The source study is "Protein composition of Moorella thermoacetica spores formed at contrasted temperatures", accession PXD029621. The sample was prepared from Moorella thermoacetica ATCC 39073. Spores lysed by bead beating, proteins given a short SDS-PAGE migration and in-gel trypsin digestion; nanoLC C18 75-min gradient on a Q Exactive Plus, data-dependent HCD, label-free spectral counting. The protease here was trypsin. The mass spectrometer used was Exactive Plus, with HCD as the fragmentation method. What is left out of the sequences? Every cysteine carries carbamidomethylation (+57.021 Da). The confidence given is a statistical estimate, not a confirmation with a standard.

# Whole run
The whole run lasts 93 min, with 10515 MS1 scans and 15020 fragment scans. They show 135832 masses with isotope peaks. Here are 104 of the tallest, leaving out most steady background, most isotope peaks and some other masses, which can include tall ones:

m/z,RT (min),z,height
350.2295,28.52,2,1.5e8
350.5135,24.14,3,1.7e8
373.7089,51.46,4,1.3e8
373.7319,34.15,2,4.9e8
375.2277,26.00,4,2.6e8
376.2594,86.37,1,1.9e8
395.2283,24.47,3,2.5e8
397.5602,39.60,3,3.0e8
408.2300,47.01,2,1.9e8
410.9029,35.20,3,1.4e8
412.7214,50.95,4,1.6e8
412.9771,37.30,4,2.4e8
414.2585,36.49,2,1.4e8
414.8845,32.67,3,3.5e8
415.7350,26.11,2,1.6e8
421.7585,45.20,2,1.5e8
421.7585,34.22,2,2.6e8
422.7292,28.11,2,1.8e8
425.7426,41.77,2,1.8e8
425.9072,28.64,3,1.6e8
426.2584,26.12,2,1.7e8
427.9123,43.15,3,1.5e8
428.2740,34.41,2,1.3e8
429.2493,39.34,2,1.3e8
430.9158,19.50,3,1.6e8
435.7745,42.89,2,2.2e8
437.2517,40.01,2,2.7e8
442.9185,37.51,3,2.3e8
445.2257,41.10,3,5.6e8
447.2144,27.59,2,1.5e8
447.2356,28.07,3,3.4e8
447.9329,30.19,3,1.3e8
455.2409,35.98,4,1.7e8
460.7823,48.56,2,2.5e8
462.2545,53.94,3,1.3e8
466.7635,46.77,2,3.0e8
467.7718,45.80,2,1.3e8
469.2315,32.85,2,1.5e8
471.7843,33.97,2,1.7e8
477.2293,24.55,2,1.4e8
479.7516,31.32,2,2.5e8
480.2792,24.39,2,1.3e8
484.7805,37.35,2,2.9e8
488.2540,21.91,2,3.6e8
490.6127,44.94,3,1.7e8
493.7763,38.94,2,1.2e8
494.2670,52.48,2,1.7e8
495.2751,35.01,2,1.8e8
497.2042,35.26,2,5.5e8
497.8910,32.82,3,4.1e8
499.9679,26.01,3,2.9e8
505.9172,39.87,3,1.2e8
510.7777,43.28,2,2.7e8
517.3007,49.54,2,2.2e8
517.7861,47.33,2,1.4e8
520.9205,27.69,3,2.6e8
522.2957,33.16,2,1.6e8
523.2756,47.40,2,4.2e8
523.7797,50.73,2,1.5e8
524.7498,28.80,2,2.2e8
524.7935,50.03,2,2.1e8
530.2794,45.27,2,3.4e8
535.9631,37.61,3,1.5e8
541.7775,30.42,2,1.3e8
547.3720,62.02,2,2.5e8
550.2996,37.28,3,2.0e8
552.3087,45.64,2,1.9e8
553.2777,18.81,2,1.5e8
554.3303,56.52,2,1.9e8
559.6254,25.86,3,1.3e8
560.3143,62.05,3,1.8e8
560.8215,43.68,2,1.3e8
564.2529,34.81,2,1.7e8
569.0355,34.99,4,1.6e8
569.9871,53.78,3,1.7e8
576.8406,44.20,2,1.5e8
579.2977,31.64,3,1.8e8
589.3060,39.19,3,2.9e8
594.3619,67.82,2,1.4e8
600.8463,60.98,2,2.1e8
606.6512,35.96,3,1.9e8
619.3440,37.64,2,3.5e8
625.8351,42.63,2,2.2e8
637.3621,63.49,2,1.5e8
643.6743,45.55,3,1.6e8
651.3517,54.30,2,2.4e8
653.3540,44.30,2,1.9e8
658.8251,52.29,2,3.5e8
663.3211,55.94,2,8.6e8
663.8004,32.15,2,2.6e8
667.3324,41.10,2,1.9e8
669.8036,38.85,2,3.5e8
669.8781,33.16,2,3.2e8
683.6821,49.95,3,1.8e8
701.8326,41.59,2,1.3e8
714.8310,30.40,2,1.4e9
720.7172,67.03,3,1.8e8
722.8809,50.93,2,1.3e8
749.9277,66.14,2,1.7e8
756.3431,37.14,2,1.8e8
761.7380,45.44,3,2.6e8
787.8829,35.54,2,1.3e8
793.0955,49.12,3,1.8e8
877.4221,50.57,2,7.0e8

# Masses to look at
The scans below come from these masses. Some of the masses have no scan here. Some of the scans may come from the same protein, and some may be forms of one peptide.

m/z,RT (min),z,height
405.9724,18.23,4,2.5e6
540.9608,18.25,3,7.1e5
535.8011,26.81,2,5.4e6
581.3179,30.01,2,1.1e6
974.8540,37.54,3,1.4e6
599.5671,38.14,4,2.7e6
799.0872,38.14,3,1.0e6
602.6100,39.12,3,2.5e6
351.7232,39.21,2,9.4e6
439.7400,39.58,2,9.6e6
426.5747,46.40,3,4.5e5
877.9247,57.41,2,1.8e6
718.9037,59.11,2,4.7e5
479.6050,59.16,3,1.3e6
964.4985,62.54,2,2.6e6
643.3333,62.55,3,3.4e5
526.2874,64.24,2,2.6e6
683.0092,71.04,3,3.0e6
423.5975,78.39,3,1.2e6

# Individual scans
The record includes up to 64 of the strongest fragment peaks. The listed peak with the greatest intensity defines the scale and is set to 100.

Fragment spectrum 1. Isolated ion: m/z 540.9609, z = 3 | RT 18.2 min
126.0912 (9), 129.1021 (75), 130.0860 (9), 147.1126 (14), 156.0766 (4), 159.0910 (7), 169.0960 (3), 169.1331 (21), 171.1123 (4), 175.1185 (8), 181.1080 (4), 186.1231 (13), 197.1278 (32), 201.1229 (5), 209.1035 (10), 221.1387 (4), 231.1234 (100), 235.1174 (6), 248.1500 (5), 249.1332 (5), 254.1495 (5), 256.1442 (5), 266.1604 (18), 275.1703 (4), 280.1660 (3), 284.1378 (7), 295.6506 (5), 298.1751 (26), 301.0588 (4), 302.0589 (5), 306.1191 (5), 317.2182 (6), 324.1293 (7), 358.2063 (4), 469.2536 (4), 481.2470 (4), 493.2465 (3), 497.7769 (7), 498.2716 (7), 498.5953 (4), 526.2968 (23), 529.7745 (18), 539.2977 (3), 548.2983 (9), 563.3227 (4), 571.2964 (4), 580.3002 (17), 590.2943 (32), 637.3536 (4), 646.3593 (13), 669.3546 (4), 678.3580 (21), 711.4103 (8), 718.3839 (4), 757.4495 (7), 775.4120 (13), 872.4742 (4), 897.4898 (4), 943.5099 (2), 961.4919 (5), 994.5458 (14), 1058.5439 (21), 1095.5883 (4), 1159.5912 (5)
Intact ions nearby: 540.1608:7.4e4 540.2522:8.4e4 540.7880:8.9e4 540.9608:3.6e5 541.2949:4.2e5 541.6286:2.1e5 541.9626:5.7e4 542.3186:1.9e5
Fragment annotation:
147.1126	y1 +K
275.1703	y3 +GA
493.2465	y5 +AM[Oxidation]
590.2943	y6 +P
295.6506	y6²⁺
718.3839	y7 +K
775.4120	y8 +G
961.4919	y9 +W
481.2470	y9²⁺
1058.5439	y10 +P
529.7745	y10²⁺
1159.5912	y11 +T
580.3002	y11²⁺
678.3580	y13²⁺ +PV
266.1604	b2 +KH
563.3227	b5 +PVT
129.1021	y1-H2O
130.0860	y1-NH3
201.1229	y2-NH3
358.2063	y4-CH4SO
526.2968	y6-CH4SO
711.4103	y8-CH4SO
897.4898	y9-CH4SO
994.5458	y10-CH4SO
497.7769	y10-CH4SO²⁺
1095.5883	y11-CH4SO
548.2983	y11-CH4SO²⁺
571.2964	y11-H2O²⁺
646.3593	y13-CH4SO²⁺
669.3546	y13-H2O²⁺
248.1500	b2-H2O
249.1332	b2-NH3
280.1660	int(PVT-H2O)
298.1751	int(PVT)
469.2536	int(PWGK)
159.0910	imm W
Best hit: KHPVTPWGKPAM[Oxidation]GAK (prob. 99%)
Protein: Large ribosomal subunit protein uL2 (rplB, Q2RFQ0)

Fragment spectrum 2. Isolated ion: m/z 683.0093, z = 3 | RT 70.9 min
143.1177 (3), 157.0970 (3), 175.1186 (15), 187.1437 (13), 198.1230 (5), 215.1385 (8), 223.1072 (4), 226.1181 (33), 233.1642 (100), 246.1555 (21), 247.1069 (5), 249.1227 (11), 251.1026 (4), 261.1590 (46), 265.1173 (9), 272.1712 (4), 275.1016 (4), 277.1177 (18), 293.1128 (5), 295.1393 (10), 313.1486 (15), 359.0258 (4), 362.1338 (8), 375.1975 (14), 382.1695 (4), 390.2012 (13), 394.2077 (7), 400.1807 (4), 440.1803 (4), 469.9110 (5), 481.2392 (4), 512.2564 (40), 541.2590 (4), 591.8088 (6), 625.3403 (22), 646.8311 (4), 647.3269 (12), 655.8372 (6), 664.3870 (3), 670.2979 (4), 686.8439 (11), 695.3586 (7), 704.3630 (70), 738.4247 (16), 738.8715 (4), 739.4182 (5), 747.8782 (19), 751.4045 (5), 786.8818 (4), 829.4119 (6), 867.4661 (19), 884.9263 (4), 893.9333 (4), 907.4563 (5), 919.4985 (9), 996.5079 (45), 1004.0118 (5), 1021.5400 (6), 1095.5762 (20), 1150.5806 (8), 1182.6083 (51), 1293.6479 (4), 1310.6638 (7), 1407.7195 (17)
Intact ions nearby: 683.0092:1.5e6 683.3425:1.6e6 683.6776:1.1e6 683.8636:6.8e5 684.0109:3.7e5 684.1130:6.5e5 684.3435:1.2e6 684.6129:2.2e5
Fragment annotation:
175.1186	y1 +R
246.1555	y2 +A
375.1975	y3 +E
512.2564	y4 +H
625.3403	y5 +I
738.4247	y6 +L
867.4661	y7 +E
996.5079	y8 +E
1095.5762	y9 +V
1182.6083	y10 +S
591.8088	y10²⁺
1310.6638	y11 +Q
655.8372	y11²⁺
1407.7195	y12 +P
704.3630	y12²⁺
747.8782	y13²⁺ +S
829.4119	y14²⁺ +Y
893.9333	y15²⁺ +E
261.1590	b2 +LF
390.2012	b3 +E
1293.6479	y11-NH3
646.8311	y11-H2O²⁺
647.3269	y11-NH3²⁺
695.3586	y12-H2O²⁺
738.8715	y13-H2O²⁺
884.9263	y15-H2O²⁺
233.1642	a2
198.1230	int(PQ-CO)
223.1072	int(YS-CO)
226.1181	int(PQ)
249.1227	int(FE-CO)
251.1026	int(YS)
265.1173	int(EY-CO)
275.1016	int(EY-H2O)
277.1177	int(FE)
293.1128	int(EY)
295.1393	int(SPQ-H2O)
313.1486	int(SPQ)
400.1807	int(SPQS)
440.1803	int(FEY)
541.2590	int(PQSVE)
670.2979	int(PQSVEE)
Best hit: LFEYSPQSVEELIHEAR (prob. 99%)
Protein: Uncharacterized protein (Moth_0873, Q2RK49)

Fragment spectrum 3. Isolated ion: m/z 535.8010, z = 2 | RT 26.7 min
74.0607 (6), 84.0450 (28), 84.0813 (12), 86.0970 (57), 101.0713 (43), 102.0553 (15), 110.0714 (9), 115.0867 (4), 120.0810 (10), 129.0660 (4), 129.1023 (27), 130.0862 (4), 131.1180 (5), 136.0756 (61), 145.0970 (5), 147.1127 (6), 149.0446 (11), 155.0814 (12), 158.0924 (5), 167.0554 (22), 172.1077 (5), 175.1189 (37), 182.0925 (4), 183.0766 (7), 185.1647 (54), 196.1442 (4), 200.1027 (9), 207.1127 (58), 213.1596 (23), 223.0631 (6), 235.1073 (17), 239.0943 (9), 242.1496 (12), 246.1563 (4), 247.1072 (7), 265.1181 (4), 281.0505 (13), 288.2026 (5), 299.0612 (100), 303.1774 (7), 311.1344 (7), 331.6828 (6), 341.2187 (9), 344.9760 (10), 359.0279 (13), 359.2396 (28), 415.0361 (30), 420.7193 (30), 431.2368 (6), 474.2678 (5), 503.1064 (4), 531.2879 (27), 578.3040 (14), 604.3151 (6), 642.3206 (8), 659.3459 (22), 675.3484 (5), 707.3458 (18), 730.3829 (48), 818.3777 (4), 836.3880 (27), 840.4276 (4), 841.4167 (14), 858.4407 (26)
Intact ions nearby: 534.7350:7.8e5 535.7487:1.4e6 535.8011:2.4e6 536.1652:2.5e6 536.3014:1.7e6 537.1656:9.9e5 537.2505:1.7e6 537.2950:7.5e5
Fragment annotation:
175.1189	y1 +R
288.2026	y2 +L
359.2396	y3 +A
474.2678	y4 +D
531.2879	y5 +G
659.3459	y6 +Q
730.3829	y7 +A
858.4407	y8 +Q
213.1596	b2 +VL
341.2187	b3 +Q
158.0924	y1-NH3
642.3206	y6-NH3
840.4276	y8-H2O
841.4167	y8-NH3
420.7193	y8-H2O²⁺
185.1647	a2
84.0450	imm Q-NH3
86.0970	imm L/I
101.0713	imm Q
Best hit: VLQAQGDALR (prob. 99%)
Protein: Uncharacterized protein (Moth_0873, Q2RK49)
Further peaks fit a co-eluting peptide: AYEEFQQR, charge 2, m/z 535.75; its peaks: b2 235.1073, y2 303.1774, y3 431.2368, y4 578.3040, y5 707.3458, y6 836.3880

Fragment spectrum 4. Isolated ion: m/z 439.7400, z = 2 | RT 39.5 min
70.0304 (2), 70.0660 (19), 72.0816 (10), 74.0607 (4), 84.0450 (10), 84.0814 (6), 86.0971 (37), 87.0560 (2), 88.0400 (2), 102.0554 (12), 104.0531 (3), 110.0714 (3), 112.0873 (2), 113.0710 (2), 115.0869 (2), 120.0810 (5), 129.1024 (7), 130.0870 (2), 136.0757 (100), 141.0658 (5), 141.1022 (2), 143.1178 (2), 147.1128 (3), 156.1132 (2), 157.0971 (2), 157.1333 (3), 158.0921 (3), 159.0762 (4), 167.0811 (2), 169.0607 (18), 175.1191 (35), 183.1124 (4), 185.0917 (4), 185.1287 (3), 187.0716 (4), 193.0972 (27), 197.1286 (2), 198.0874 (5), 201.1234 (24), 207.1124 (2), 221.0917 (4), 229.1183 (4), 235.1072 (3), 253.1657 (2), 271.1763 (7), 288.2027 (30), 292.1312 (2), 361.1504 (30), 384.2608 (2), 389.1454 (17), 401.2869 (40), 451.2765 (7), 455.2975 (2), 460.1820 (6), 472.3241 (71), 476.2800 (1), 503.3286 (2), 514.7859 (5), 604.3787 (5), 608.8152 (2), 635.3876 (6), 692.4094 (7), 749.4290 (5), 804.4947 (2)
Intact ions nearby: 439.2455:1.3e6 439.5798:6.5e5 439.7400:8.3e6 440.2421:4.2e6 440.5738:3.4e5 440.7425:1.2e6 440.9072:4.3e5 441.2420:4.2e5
Fragment annotation:
175.1191	y1 +R
288.2027	y2 +L
401.2869	y3 +L
472.3241	y4 +A
635.3876	y5 +Y
692.4094	y6 +G
749.4290	y7 +G
187.0716	b2 +EG
158.0921	y1-NH3
271.1763	y2-NH3
384.2608	y3-NH3
455.2975	y4-NH3
169.0607	b2-H2O
389.1454	b4-H2O
460.1820	b5-H2O
102.0554	a1
159.0762	a2
157.1333	int(AL-CO)
185.1287	int(AL)
193.0972	int(GY-CO)
207.1124	int(YA-CO)
221.0917	int(GY)
235.1072	int(YA)
292.1312	int(GYA)
84.0450	imm E-H2O
86.0971	imm L/I
112.0873	imm R-NH3
136.0757	imm Y
Best hit: EGGYALLR (prob. 99%)
Protein: Large ribosomal subunit protein uL2 (rplB, Q2RFQ0)

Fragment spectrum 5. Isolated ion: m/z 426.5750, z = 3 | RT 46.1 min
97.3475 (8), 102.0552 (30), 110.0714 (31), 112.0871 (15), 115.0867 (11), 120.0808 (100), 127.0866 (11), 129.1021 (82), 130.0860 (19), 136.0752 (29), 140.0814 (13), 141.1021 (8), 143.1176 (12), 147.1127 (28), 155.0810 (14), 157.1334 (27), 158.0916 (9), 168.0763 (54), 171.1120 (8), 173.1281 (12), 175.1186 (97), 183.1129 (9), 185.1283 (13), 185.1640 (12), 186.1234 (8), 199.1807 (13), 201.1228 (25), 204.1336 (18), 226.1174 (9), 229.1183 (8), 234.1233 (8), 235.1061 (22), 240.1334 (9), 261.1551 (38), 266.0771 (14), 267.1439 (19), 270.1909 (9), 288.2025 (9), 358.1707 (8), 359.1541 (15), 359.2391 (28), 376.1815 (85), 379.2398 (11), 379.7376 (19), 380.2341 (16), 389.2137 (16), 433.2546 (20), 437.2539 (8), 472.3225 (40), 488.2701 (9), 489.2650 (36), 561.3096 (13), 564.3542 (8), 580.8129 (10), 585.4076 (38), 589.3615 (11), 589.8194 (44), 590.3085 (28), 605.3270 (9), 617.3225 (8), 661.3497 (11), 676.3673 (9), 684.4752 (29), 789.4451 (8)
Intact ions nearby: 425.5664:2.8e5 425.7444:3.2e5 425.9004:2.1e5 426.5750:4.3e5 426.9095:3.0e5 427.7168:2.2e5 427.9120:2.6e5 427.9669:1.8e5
Fragment annotation:
147.1127	y1 +K
204.1336	y2 +G
261.1551	y3 +G
376.1815	y4 +N[Deamidated]
489.2650	y5 +I
185.1283	b2 +AL
676.3673	b6
789.4451	b7 +L
129.1021	y1-H2O
130.0860	y1-NH3
186.1234	y2-H2O
358.1707	y4-H2O
359.1541	y4-NH3
157.1334	a2
102.0552	imm E
120.0808	imm F
Best hit: ALKEFSLIN[Deamidated]GGK (prob. 99%)
Protein: Uncharacterized protein (Moth_0873, Q2RK49)

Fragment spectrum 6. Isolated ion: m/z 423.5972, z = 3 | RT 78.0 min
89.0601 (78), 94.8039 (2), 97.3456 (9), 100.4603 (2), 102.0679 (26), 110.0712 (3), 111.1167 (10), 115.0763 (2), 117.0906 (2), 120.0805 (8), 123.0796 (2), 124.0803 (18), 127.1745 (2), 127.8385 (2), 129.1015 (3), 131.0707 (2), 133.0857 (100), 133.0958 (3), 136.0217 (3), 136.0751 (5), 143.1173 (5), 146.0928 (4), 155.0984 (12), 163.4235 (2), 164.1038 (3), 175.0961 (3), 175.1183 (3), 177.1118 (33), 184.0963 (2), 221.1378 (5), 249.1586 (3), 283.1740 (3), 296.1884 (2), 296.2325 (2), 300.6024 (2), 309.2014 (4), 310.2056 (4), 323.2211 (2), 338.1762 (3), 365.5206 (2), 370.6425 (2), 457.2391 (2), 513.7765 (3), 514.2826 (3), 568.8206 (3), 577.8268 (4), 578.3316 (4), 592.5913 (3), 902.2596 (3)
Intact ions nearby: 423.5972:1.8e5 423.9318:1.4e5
Fragment annotation: no ion series assigned
Best hit: no peptide assigned

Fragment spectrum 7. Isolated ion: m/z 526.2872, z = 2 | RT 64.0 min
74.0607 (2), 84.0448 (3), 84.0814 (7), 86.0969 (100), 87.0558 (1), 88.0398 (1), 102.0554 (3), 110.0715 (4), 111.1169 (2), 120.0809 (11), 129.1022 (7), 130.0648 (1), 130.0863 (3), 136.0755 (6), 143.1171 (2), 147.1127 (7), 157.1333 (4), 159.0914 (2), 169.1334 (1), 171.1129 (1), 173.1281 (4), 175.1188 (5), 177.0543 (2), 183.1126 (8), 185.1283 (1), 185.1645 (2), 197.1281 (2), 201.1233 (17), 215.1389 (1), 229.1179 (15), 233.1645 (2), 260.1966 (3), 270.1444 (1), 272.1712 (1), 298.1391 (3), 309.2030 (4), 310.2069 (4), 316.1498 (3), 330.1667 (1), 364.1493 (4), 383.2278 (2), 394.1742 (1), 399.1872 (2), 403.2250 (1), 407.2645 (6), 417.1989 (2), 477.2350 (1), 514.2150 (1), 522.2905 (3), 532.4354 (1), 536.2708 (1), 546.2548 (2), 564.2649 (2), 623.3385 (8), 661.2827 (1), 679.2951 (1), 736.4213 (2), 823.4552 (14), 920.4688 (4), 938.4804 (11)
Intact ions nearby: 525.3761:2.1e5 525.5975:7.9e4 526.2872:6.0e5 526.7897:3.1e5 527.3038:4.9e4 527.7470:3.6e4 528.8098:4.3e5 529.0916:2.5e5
Fragment annotation:
147.1127	y1 +K
260.1966	y2 +L
407.2645	y3 +F
522.2905	y4 +D
623.3385	y5 +T
736.4213	y6 +L
823.4552	y7 +S
938.4804	y8 +D
229.1179	b2 +ID
316.1498	b3 +S
129.1022	y1-H2O
130.0863	y1-NH3
403.2250	y7-H2O²⁺
920.4688	y8-H2O
298.1391	b3-H2O
201.1233	a2
197.1281	int(LT-H2O)
215.1389	int(LT)
330.1667	int(LTD)
364.1493	int(TDF)
417.1989	int(DSLT)
477.2350	int(LTDF)
74.0607	imm T
84.0814	imm K-NH3
86.0969	imm L/I
88.0398	imm D
120.0809	imm F
Best hit: IDSLTDFLK (prob. 99%)
Protein: Uncharacterized protein (Moth_0873, Q2RK49)

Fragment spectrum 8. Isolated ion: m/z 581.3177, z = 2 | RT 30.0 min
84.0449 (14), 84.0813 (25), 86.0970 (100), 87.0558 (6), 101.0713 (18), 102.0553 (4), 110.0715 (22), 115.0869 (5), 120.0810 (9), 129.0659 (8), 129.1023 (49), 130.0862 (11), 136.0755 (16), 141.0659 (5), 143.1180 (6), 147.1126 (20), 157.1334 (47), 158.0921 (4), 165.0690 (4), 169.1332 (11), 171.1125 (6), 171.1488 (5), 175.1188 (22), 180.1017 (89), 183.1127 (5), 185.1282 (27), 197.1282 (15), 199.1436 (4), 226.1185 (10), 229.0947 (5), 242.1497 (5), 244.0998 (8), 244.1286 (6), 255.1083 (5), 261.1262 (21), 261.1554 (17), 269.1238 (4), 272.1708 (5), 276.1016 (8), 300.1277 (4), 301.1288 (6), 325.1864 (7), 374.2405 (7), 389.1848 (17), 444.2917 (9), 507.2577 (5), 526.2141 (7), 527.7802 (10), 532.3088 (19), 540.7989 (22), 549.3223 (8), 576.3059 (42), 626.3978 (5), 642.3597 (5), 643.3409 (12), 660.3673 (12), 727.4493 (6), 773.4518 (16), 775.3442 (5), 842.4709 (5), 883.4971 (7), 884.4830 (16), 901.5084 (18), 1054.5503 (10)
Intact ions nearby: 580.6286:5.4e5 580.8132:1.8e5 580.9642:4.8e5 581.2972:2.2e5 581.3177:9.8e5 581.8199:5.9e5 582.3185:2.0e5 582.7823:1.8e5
Fragment annotation:
147.1126	y1 +K
261.1554	y2 +N
374.2405	y3 +L
532.3088	y5 +GT
660.3673	y6 +Q
773.4518	y7 +L
901.5084	y8 +Q
261.1262	b2 +LM[Oxidation]
389.1848	b3 +Q
129.1023	y1-H2O
130.0862	y1-NH3
244.1286	y2-NH3
642.3597	y6-H2O
643.3409	y6-NH3
883.4971	y8-H2O
884.4830	y8-NH3
197.1282	b2-CH4SO
325.1864	b3-CH4SO
549.3223	precursor-CH4SO²⁺
84.0449	imm Q-NH3
84.0813	imm K-NH3
86.0970	imm L/I
87.0558	imm N
101.0713	imm Q
Best hit: LM[Oxidation]QLQGTLNK (prob. 99%)
Protein: Uncharacterized protein (Moth_0873, Q2RK49)

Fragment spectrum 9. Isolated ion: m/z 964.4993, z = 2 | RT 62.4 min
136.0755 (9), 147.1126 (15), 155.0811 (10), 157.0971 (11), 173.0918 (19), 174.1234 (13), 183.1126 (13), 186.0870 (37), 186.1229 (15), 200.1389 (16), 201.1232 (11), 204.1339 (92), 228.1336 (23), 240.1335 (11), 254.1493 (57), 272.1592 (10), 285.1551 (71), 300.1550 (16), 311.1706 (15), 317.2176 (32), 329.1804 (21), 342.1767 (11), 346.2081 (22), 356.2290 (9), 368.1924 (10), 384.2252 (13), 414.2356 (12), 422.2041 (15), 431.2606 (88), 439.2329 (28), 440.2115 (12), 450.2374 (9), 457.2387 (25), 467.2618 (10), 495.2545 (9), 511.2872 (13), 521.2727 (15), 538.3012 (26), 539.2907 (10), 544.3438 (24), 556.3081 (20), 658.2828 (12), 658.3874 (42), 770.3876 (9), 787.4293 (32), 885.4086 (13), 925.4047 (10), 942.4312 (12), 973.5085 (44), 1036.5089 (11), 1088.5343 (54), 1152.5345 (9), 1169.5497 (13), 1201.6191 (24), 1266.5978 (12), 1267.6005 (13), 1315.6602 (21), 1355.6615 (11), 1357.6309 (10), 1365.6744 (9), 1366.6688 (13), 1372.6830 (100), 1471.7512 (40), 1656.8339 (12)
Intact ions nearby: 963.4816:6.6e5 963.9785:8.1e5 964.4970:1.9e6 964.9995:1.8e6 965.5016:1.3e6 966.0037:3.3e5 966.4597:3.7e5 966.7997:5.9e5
Fragment annotation:
147.1126	y1 +K
204.1339	y2 +G
317.2176	y3 +I
431.2606	y4 +N
544.3438	y5 +I
658.3874	y6 +N
787.4293	y7 +E
973.5085	y8 +W
1088.5343	y9 +D
1201.6191	y10 +L
1315.6602	y11 +N
1372.6830	y12 +G
1471.7512	y13 +V
1656.8339	y15 +GQ
173.0918	b2 +AT
272.1592	b3 +V
329.1804	b4 +G
457.2387	b5 +Q
556.3081	b6 +V
186.1229	y2-H2O
414.2356	y4-NH3
1355.6615	y12-NH3
155.0811	b2-H2O
254.1493	b3-H2O
311.1706	b4-H2O
439.2329	b5-H2O
440.2115	b5-NH3
538.3012	b6-H2O
157.0971	int(VG)
183.1126	int(TV-H2O)
186.0870	int(GQ)
200.1389	int(QV-CO)
201.1232	int(TV)
228.1336	int(QV)
285.1551	int(VGQ)
342.1767	int(NIN)
384.2252	int(VGQV)
Best hit: ATVGQVGNLDWENINIGK (prob. 99%)
Protein: Large ribosomal subunit protein uL2 (rplB, Q2RFQ0)

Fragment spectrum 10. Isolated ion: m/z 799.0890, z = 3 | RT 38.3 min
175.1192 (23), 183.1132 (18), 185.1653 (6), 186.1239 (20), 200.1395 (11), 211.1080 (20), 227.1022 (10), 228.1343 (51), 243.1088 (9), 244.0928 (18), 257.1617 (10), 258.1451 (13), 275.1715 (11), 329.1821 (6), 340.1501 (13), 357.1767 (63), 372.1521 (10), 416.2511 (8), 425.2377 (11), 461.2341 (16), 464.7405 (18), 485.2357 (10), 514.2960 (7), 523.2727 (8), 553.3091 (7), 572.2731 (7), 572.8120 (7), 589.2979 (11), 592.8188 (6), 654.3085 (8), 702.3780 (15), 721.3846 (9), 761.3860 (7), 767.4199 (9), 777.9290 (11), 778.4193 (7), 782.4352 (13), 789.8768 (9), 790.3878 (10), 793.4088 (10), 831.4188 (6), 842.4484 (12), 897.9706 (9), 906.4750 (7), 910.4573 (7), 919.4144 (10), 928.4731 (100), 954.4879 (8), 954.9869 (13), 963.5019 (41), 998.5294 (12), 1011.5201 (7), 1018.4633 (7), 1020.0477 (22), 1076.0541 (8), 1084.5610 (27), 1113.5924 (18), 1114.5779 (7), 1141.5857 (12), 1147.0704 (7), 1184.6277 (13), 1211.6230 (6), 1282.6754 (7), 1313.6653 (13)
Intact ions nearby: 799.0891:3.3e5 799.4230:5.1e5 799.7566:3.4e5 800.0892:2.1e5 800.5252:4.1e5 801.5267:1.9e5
Fragment annotation:
275.1715	y2 +QK
461.2341	y4 +GE
589.2979	y5 +Q
702.3780	y6 +I
831.4188	y7 +E
928.4731	y8 +P
464.7405	y8²⁺
1113.5924	y10 +GK
1184.6277	y11 +A
592.8188	y11²⁺
1313.6653	y12 +E
721.3846	y13²⁺ +K
777.9290	y14²⁺ +L
842.4484	y15²⁺ +E
906.4750	y16²⁺ +Q
963.5019	y17²⁺ +N
1020.0477	y18²⁺ +I
1084.5610	y19²⁺ +E
1141.5857	y20²⁺ +N
228.1343	b2 +LN
357.1767	b3 +E
954.4879	b8
1211.6230	b10 +KE
1282.6754	b11 +A
257.1617	y2-H2O
258.1451	y2-NH3
572.2731	y5-NH3
910.4573	y8-H2O
897.9706	y16-NH3²⁺
954.9869	y17-NH3²⁺
1011.5201	y18-NH3²⁺
1076.0541	y19-NH3²⁺
211.1080	b2-NH3
340.1501	b3-NH3
200.1395	a2
329.1821	a3
793.4088	precursor-NH3³⁺
186.1239	int(GK)
227.1022	int(PE)
243.1088	int(NQ)
244.0928	int(NE)
372.1521	int(NQE)
485.2357	int(EINQ)
654.3085	int(PEIQGE)
Best hit: LNEINQELKEAGKPEIQGEQK (prob. 99%)
Protein: Uncharacterized protein (Moth_0873, Q2RK49)

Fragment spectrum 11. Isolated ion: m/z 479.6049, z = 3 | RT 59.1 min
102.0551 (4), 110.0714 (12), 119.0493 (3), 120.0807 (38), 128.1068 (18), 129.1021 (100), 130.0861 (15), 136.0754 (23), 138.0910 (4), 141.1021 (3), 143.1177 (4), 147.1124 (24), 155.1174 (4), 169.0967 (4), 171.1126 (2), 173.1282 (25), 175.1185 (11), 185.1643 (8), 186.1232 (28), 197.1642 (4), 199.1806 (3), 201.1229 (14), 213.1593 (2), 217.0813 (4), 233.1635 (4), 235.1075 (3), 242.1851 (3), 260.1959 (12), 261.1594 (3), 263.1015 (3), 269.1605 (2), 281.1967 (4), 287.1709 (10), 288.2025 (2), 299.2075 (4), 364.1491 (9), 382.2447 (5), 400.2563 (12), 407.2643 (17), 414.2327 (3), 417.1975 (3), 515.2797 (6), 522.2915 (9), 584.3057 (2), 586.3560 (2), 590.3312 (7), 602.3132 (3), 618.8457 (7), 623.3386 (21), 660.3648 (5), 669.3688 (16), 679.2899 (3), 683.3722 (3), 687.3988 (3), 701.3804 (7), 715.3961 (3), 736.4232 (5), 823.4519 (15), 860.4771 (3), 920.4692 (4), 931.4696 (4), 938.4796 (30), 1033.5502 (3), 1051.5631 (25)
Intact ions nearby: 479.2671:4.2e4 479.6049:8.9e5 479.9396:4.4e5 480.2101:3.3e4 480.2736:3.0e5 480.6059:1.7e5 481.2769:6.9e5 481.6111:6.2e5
Against scan 7, this peptide measures about 385.23 Da heavier. The peaks in common include scan 7's y1, y2, y3, y4, y5, y6, y7 and y8. Shifted by that mass: that scan's b3 to 701.3804 (b7 here).
Fragment annotation:
147.1124	y1 +K
260.1959	y2 +L
407.2643	y3 +F
522.2915	y4 +D
623.3386	y5 +T
736.4232	y6 +L
823.4519	y7 +S
938.4796	y8 +D
1051.5631	y9 +I
590.3312	y10²⁺ +K
618.8457	y11²⁺ +G
669.3688	y12²⁺ +T
201.1229	b2 +VT
701.3804	b7
129.1021	y1-H2O
130.0861	y1-NH3
242.1851	y2-H2O
920.4692	y8-H2O
1033.5502	y9-H2O
660.3648	y12-H2O²⁺
683.3722	b7-H2O
173.1282	a2
186.1232	int(GK)
217.0813	int(TD)
233.1635	int(FL-CO)
235.1075	int(DF-CO)
261.1594	int(FL)
263.1015	int(DF)
269.1605	int(TGK-H2O)
287.1709	int(TGK)
299.2075	int(GKI)
364.1491	int(TDF)
400.2563	int(TGKI)
414.2327	int(GKID)
417.1975	int(DSLT)
120.0807	imm F
Best hit: VTGKIDSLTDFLK (prob. 99%)
Protein: Uncharacterized protein (Moth_0873, Q2RK49)

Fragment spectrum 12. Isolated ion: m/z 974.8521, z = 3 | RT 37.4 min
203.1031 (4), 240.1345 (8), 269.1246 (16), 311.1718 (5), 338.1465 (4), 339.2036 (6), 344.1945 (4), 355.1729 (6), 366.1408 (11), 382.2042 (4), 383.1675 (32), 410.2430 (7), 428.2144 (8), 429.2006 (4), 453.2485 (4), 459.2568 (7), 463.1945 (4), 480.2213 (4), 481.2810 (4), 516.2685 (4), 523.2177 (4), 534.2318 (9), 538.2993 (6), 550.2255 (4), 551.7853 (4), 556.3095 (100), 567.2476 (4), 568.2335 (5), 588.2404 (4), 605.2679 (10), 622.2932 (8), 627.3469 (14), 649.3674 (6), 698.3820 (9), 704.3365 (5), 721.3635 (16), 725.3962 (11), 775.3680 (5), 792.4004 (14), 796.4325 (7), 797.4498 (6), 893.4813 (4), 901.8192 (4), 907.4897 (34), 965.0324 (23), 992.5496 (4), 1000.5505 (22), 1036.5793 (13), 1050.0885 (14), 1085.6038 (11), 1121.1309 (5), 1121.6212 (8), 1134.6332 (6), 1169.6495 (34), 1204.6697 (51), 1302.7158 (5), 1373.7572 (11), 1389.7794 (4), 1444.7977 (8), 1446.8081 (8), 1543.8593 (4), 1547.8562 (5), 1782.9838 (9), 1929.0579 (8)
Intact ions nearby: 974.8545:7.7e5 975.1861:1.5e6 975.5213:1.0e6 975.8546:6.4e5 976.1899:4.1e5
Fragment annotation:
459.2568	y5
556.3095	y6 +P
627.3469	y7 +A
698.3820	y8 +A
797.4498	y9 +V
1036.5793	y12 +PAA
1204.6697	y14 +PA
1389.7794	y16 +GK
1446.8081	y17 +G
1547.8562	y18 +T
1929.0579	y23
965.0324	y23²⁺
1000.5505	y24²⁺ +A
1050.0885	y25²⁺ +V
1085.6038	y26²⁺ +A
1121.1309	y27²⁺ +A
1169.6495	y28²⁺ +P
907.4897	y32³⁺
203.1031	b2 +TT
344.1945	y4-H2O
538.2993	y6-H2O
567.2476	b6-H2O
568.2335	b6-NH3
240.1345	int(PAA)
269.1246	int(PGN)
311.1718	int(APAA)
339.2036	int(PAAV)
383.1675	int(PGNN)
410.2430	int(PAAVA)
480.2213	int(PGNNP)
481.2810	int(PAAVAA)
Best hit: TTPGNNPAAVAPAAAATGGKPAPAAVAAPPTGGK (prob. 99%)
Protein: Uncharacterized protein (Moth_0873, Q2RK49)

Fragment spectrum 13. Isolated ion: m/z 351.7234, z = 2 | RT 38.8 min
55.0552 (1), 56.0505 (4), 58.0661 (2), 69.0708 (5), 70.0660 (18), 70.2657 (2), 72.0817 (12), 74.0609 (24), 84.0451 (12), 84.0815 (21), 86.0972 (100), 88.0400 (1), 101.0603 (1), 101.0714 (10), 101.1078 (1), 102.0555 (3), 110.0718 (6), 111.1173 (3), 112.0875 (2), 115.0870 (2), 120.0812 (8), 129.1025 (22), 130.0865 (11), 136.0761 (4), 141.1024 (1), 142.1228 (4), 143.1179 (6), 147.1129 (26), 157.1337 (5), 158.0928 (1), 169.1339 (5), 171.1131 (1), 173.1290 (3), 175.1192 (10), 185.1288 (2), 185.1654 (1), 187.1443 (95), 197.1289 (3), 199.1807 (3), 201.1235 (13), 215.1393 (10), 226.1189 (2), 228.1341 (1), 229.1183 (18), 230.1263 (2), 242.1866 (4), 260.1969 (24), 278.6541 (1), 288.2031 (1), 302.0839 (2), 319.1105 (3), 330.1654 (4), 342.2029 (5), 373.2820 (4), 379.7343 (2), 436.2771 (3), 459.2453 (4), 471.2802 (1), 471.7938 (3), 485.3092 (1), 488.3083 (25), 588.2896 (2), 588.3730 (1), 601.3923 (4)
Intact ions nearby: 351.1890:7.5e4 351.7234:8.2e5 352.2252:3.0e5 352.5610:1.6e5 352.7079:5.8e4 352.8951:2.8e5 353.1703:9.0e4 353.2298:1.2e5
Fragment annotation: no ion series assigned
Best hit: no peptide assigned

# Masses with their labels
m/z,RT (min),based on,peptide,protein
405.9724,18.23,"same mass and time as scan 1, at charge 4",KHPVTPWGKPAM[Oxidation]GAK,rplB
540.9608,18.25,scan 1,KHPVTPWGKPAM[Oxidation]GAK,rplB
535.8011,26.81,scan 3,VLQAQGDALR,Uncharacterized protein (Q2RK49)
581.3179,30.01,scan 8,LM[Oxidation]QLQGTLNK,Uncharacterized protein (Q2RK49)
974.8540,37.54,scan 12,TTPGNNPAAVAPAAAATGGKPAPAAVAAPPTGGK,Uncharacterized protein (Q2RK49)
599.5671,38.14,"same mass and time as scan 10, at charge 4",LNEINQELKEAGKPEIQGEQK,Uncharacterized protein (Q2RK49)
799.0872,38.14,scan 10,LNEINQELKEAGKPEIQGEQK,Uncharacterized protein (Q2RK49)
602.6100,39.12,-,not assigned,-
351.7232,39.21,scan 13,not assigned,-
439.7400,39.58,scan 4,EGGYALLR,rplB
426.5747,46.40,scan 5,ALKEFSLIN[Deamidated]GGK,Uncharacterized protein (Q2RK49)
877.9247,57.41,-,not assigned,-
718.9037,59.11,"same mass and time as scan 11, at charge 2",VTGKIDSLTDFLK,Uncharacterized protein (Q2RK49)
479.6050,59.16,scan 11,VTGKIDSLTDFLK,Uncharacterized protein (Q2RK49)
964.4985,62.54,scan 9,ATVGQVGNLDWENINIGK,rplB
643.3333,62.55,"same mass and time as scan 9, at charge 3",ATVGQVGNLDWENINIGK,rplB
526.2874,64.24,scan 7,IDSLTDFLK,Uncharacterized protein (Q2RK49)
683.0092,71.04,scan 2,LFEYSPQSVEELIHEAR,Uncharacterized protein (Q2RK49)
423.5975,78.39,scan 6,not assigned,-

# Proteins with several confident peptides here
- Scans 1, 4 and 9: 3 peptides of Large ribosomal subunit protein uL2 (rplB, Q2RFQ0). These scans cover residues 168-175, 190-207 and 244-258 of its 276 residues.
- Scans 2, 3, 5, 7, 8, 10, 11 and 12: 8 peptides of Uncharacterized protein (Moth_0873, Q2RK49). These scans cover residues 18-30, 33-49, 99-129, 174-207, 315-326 and 403-412 of its 494 residues.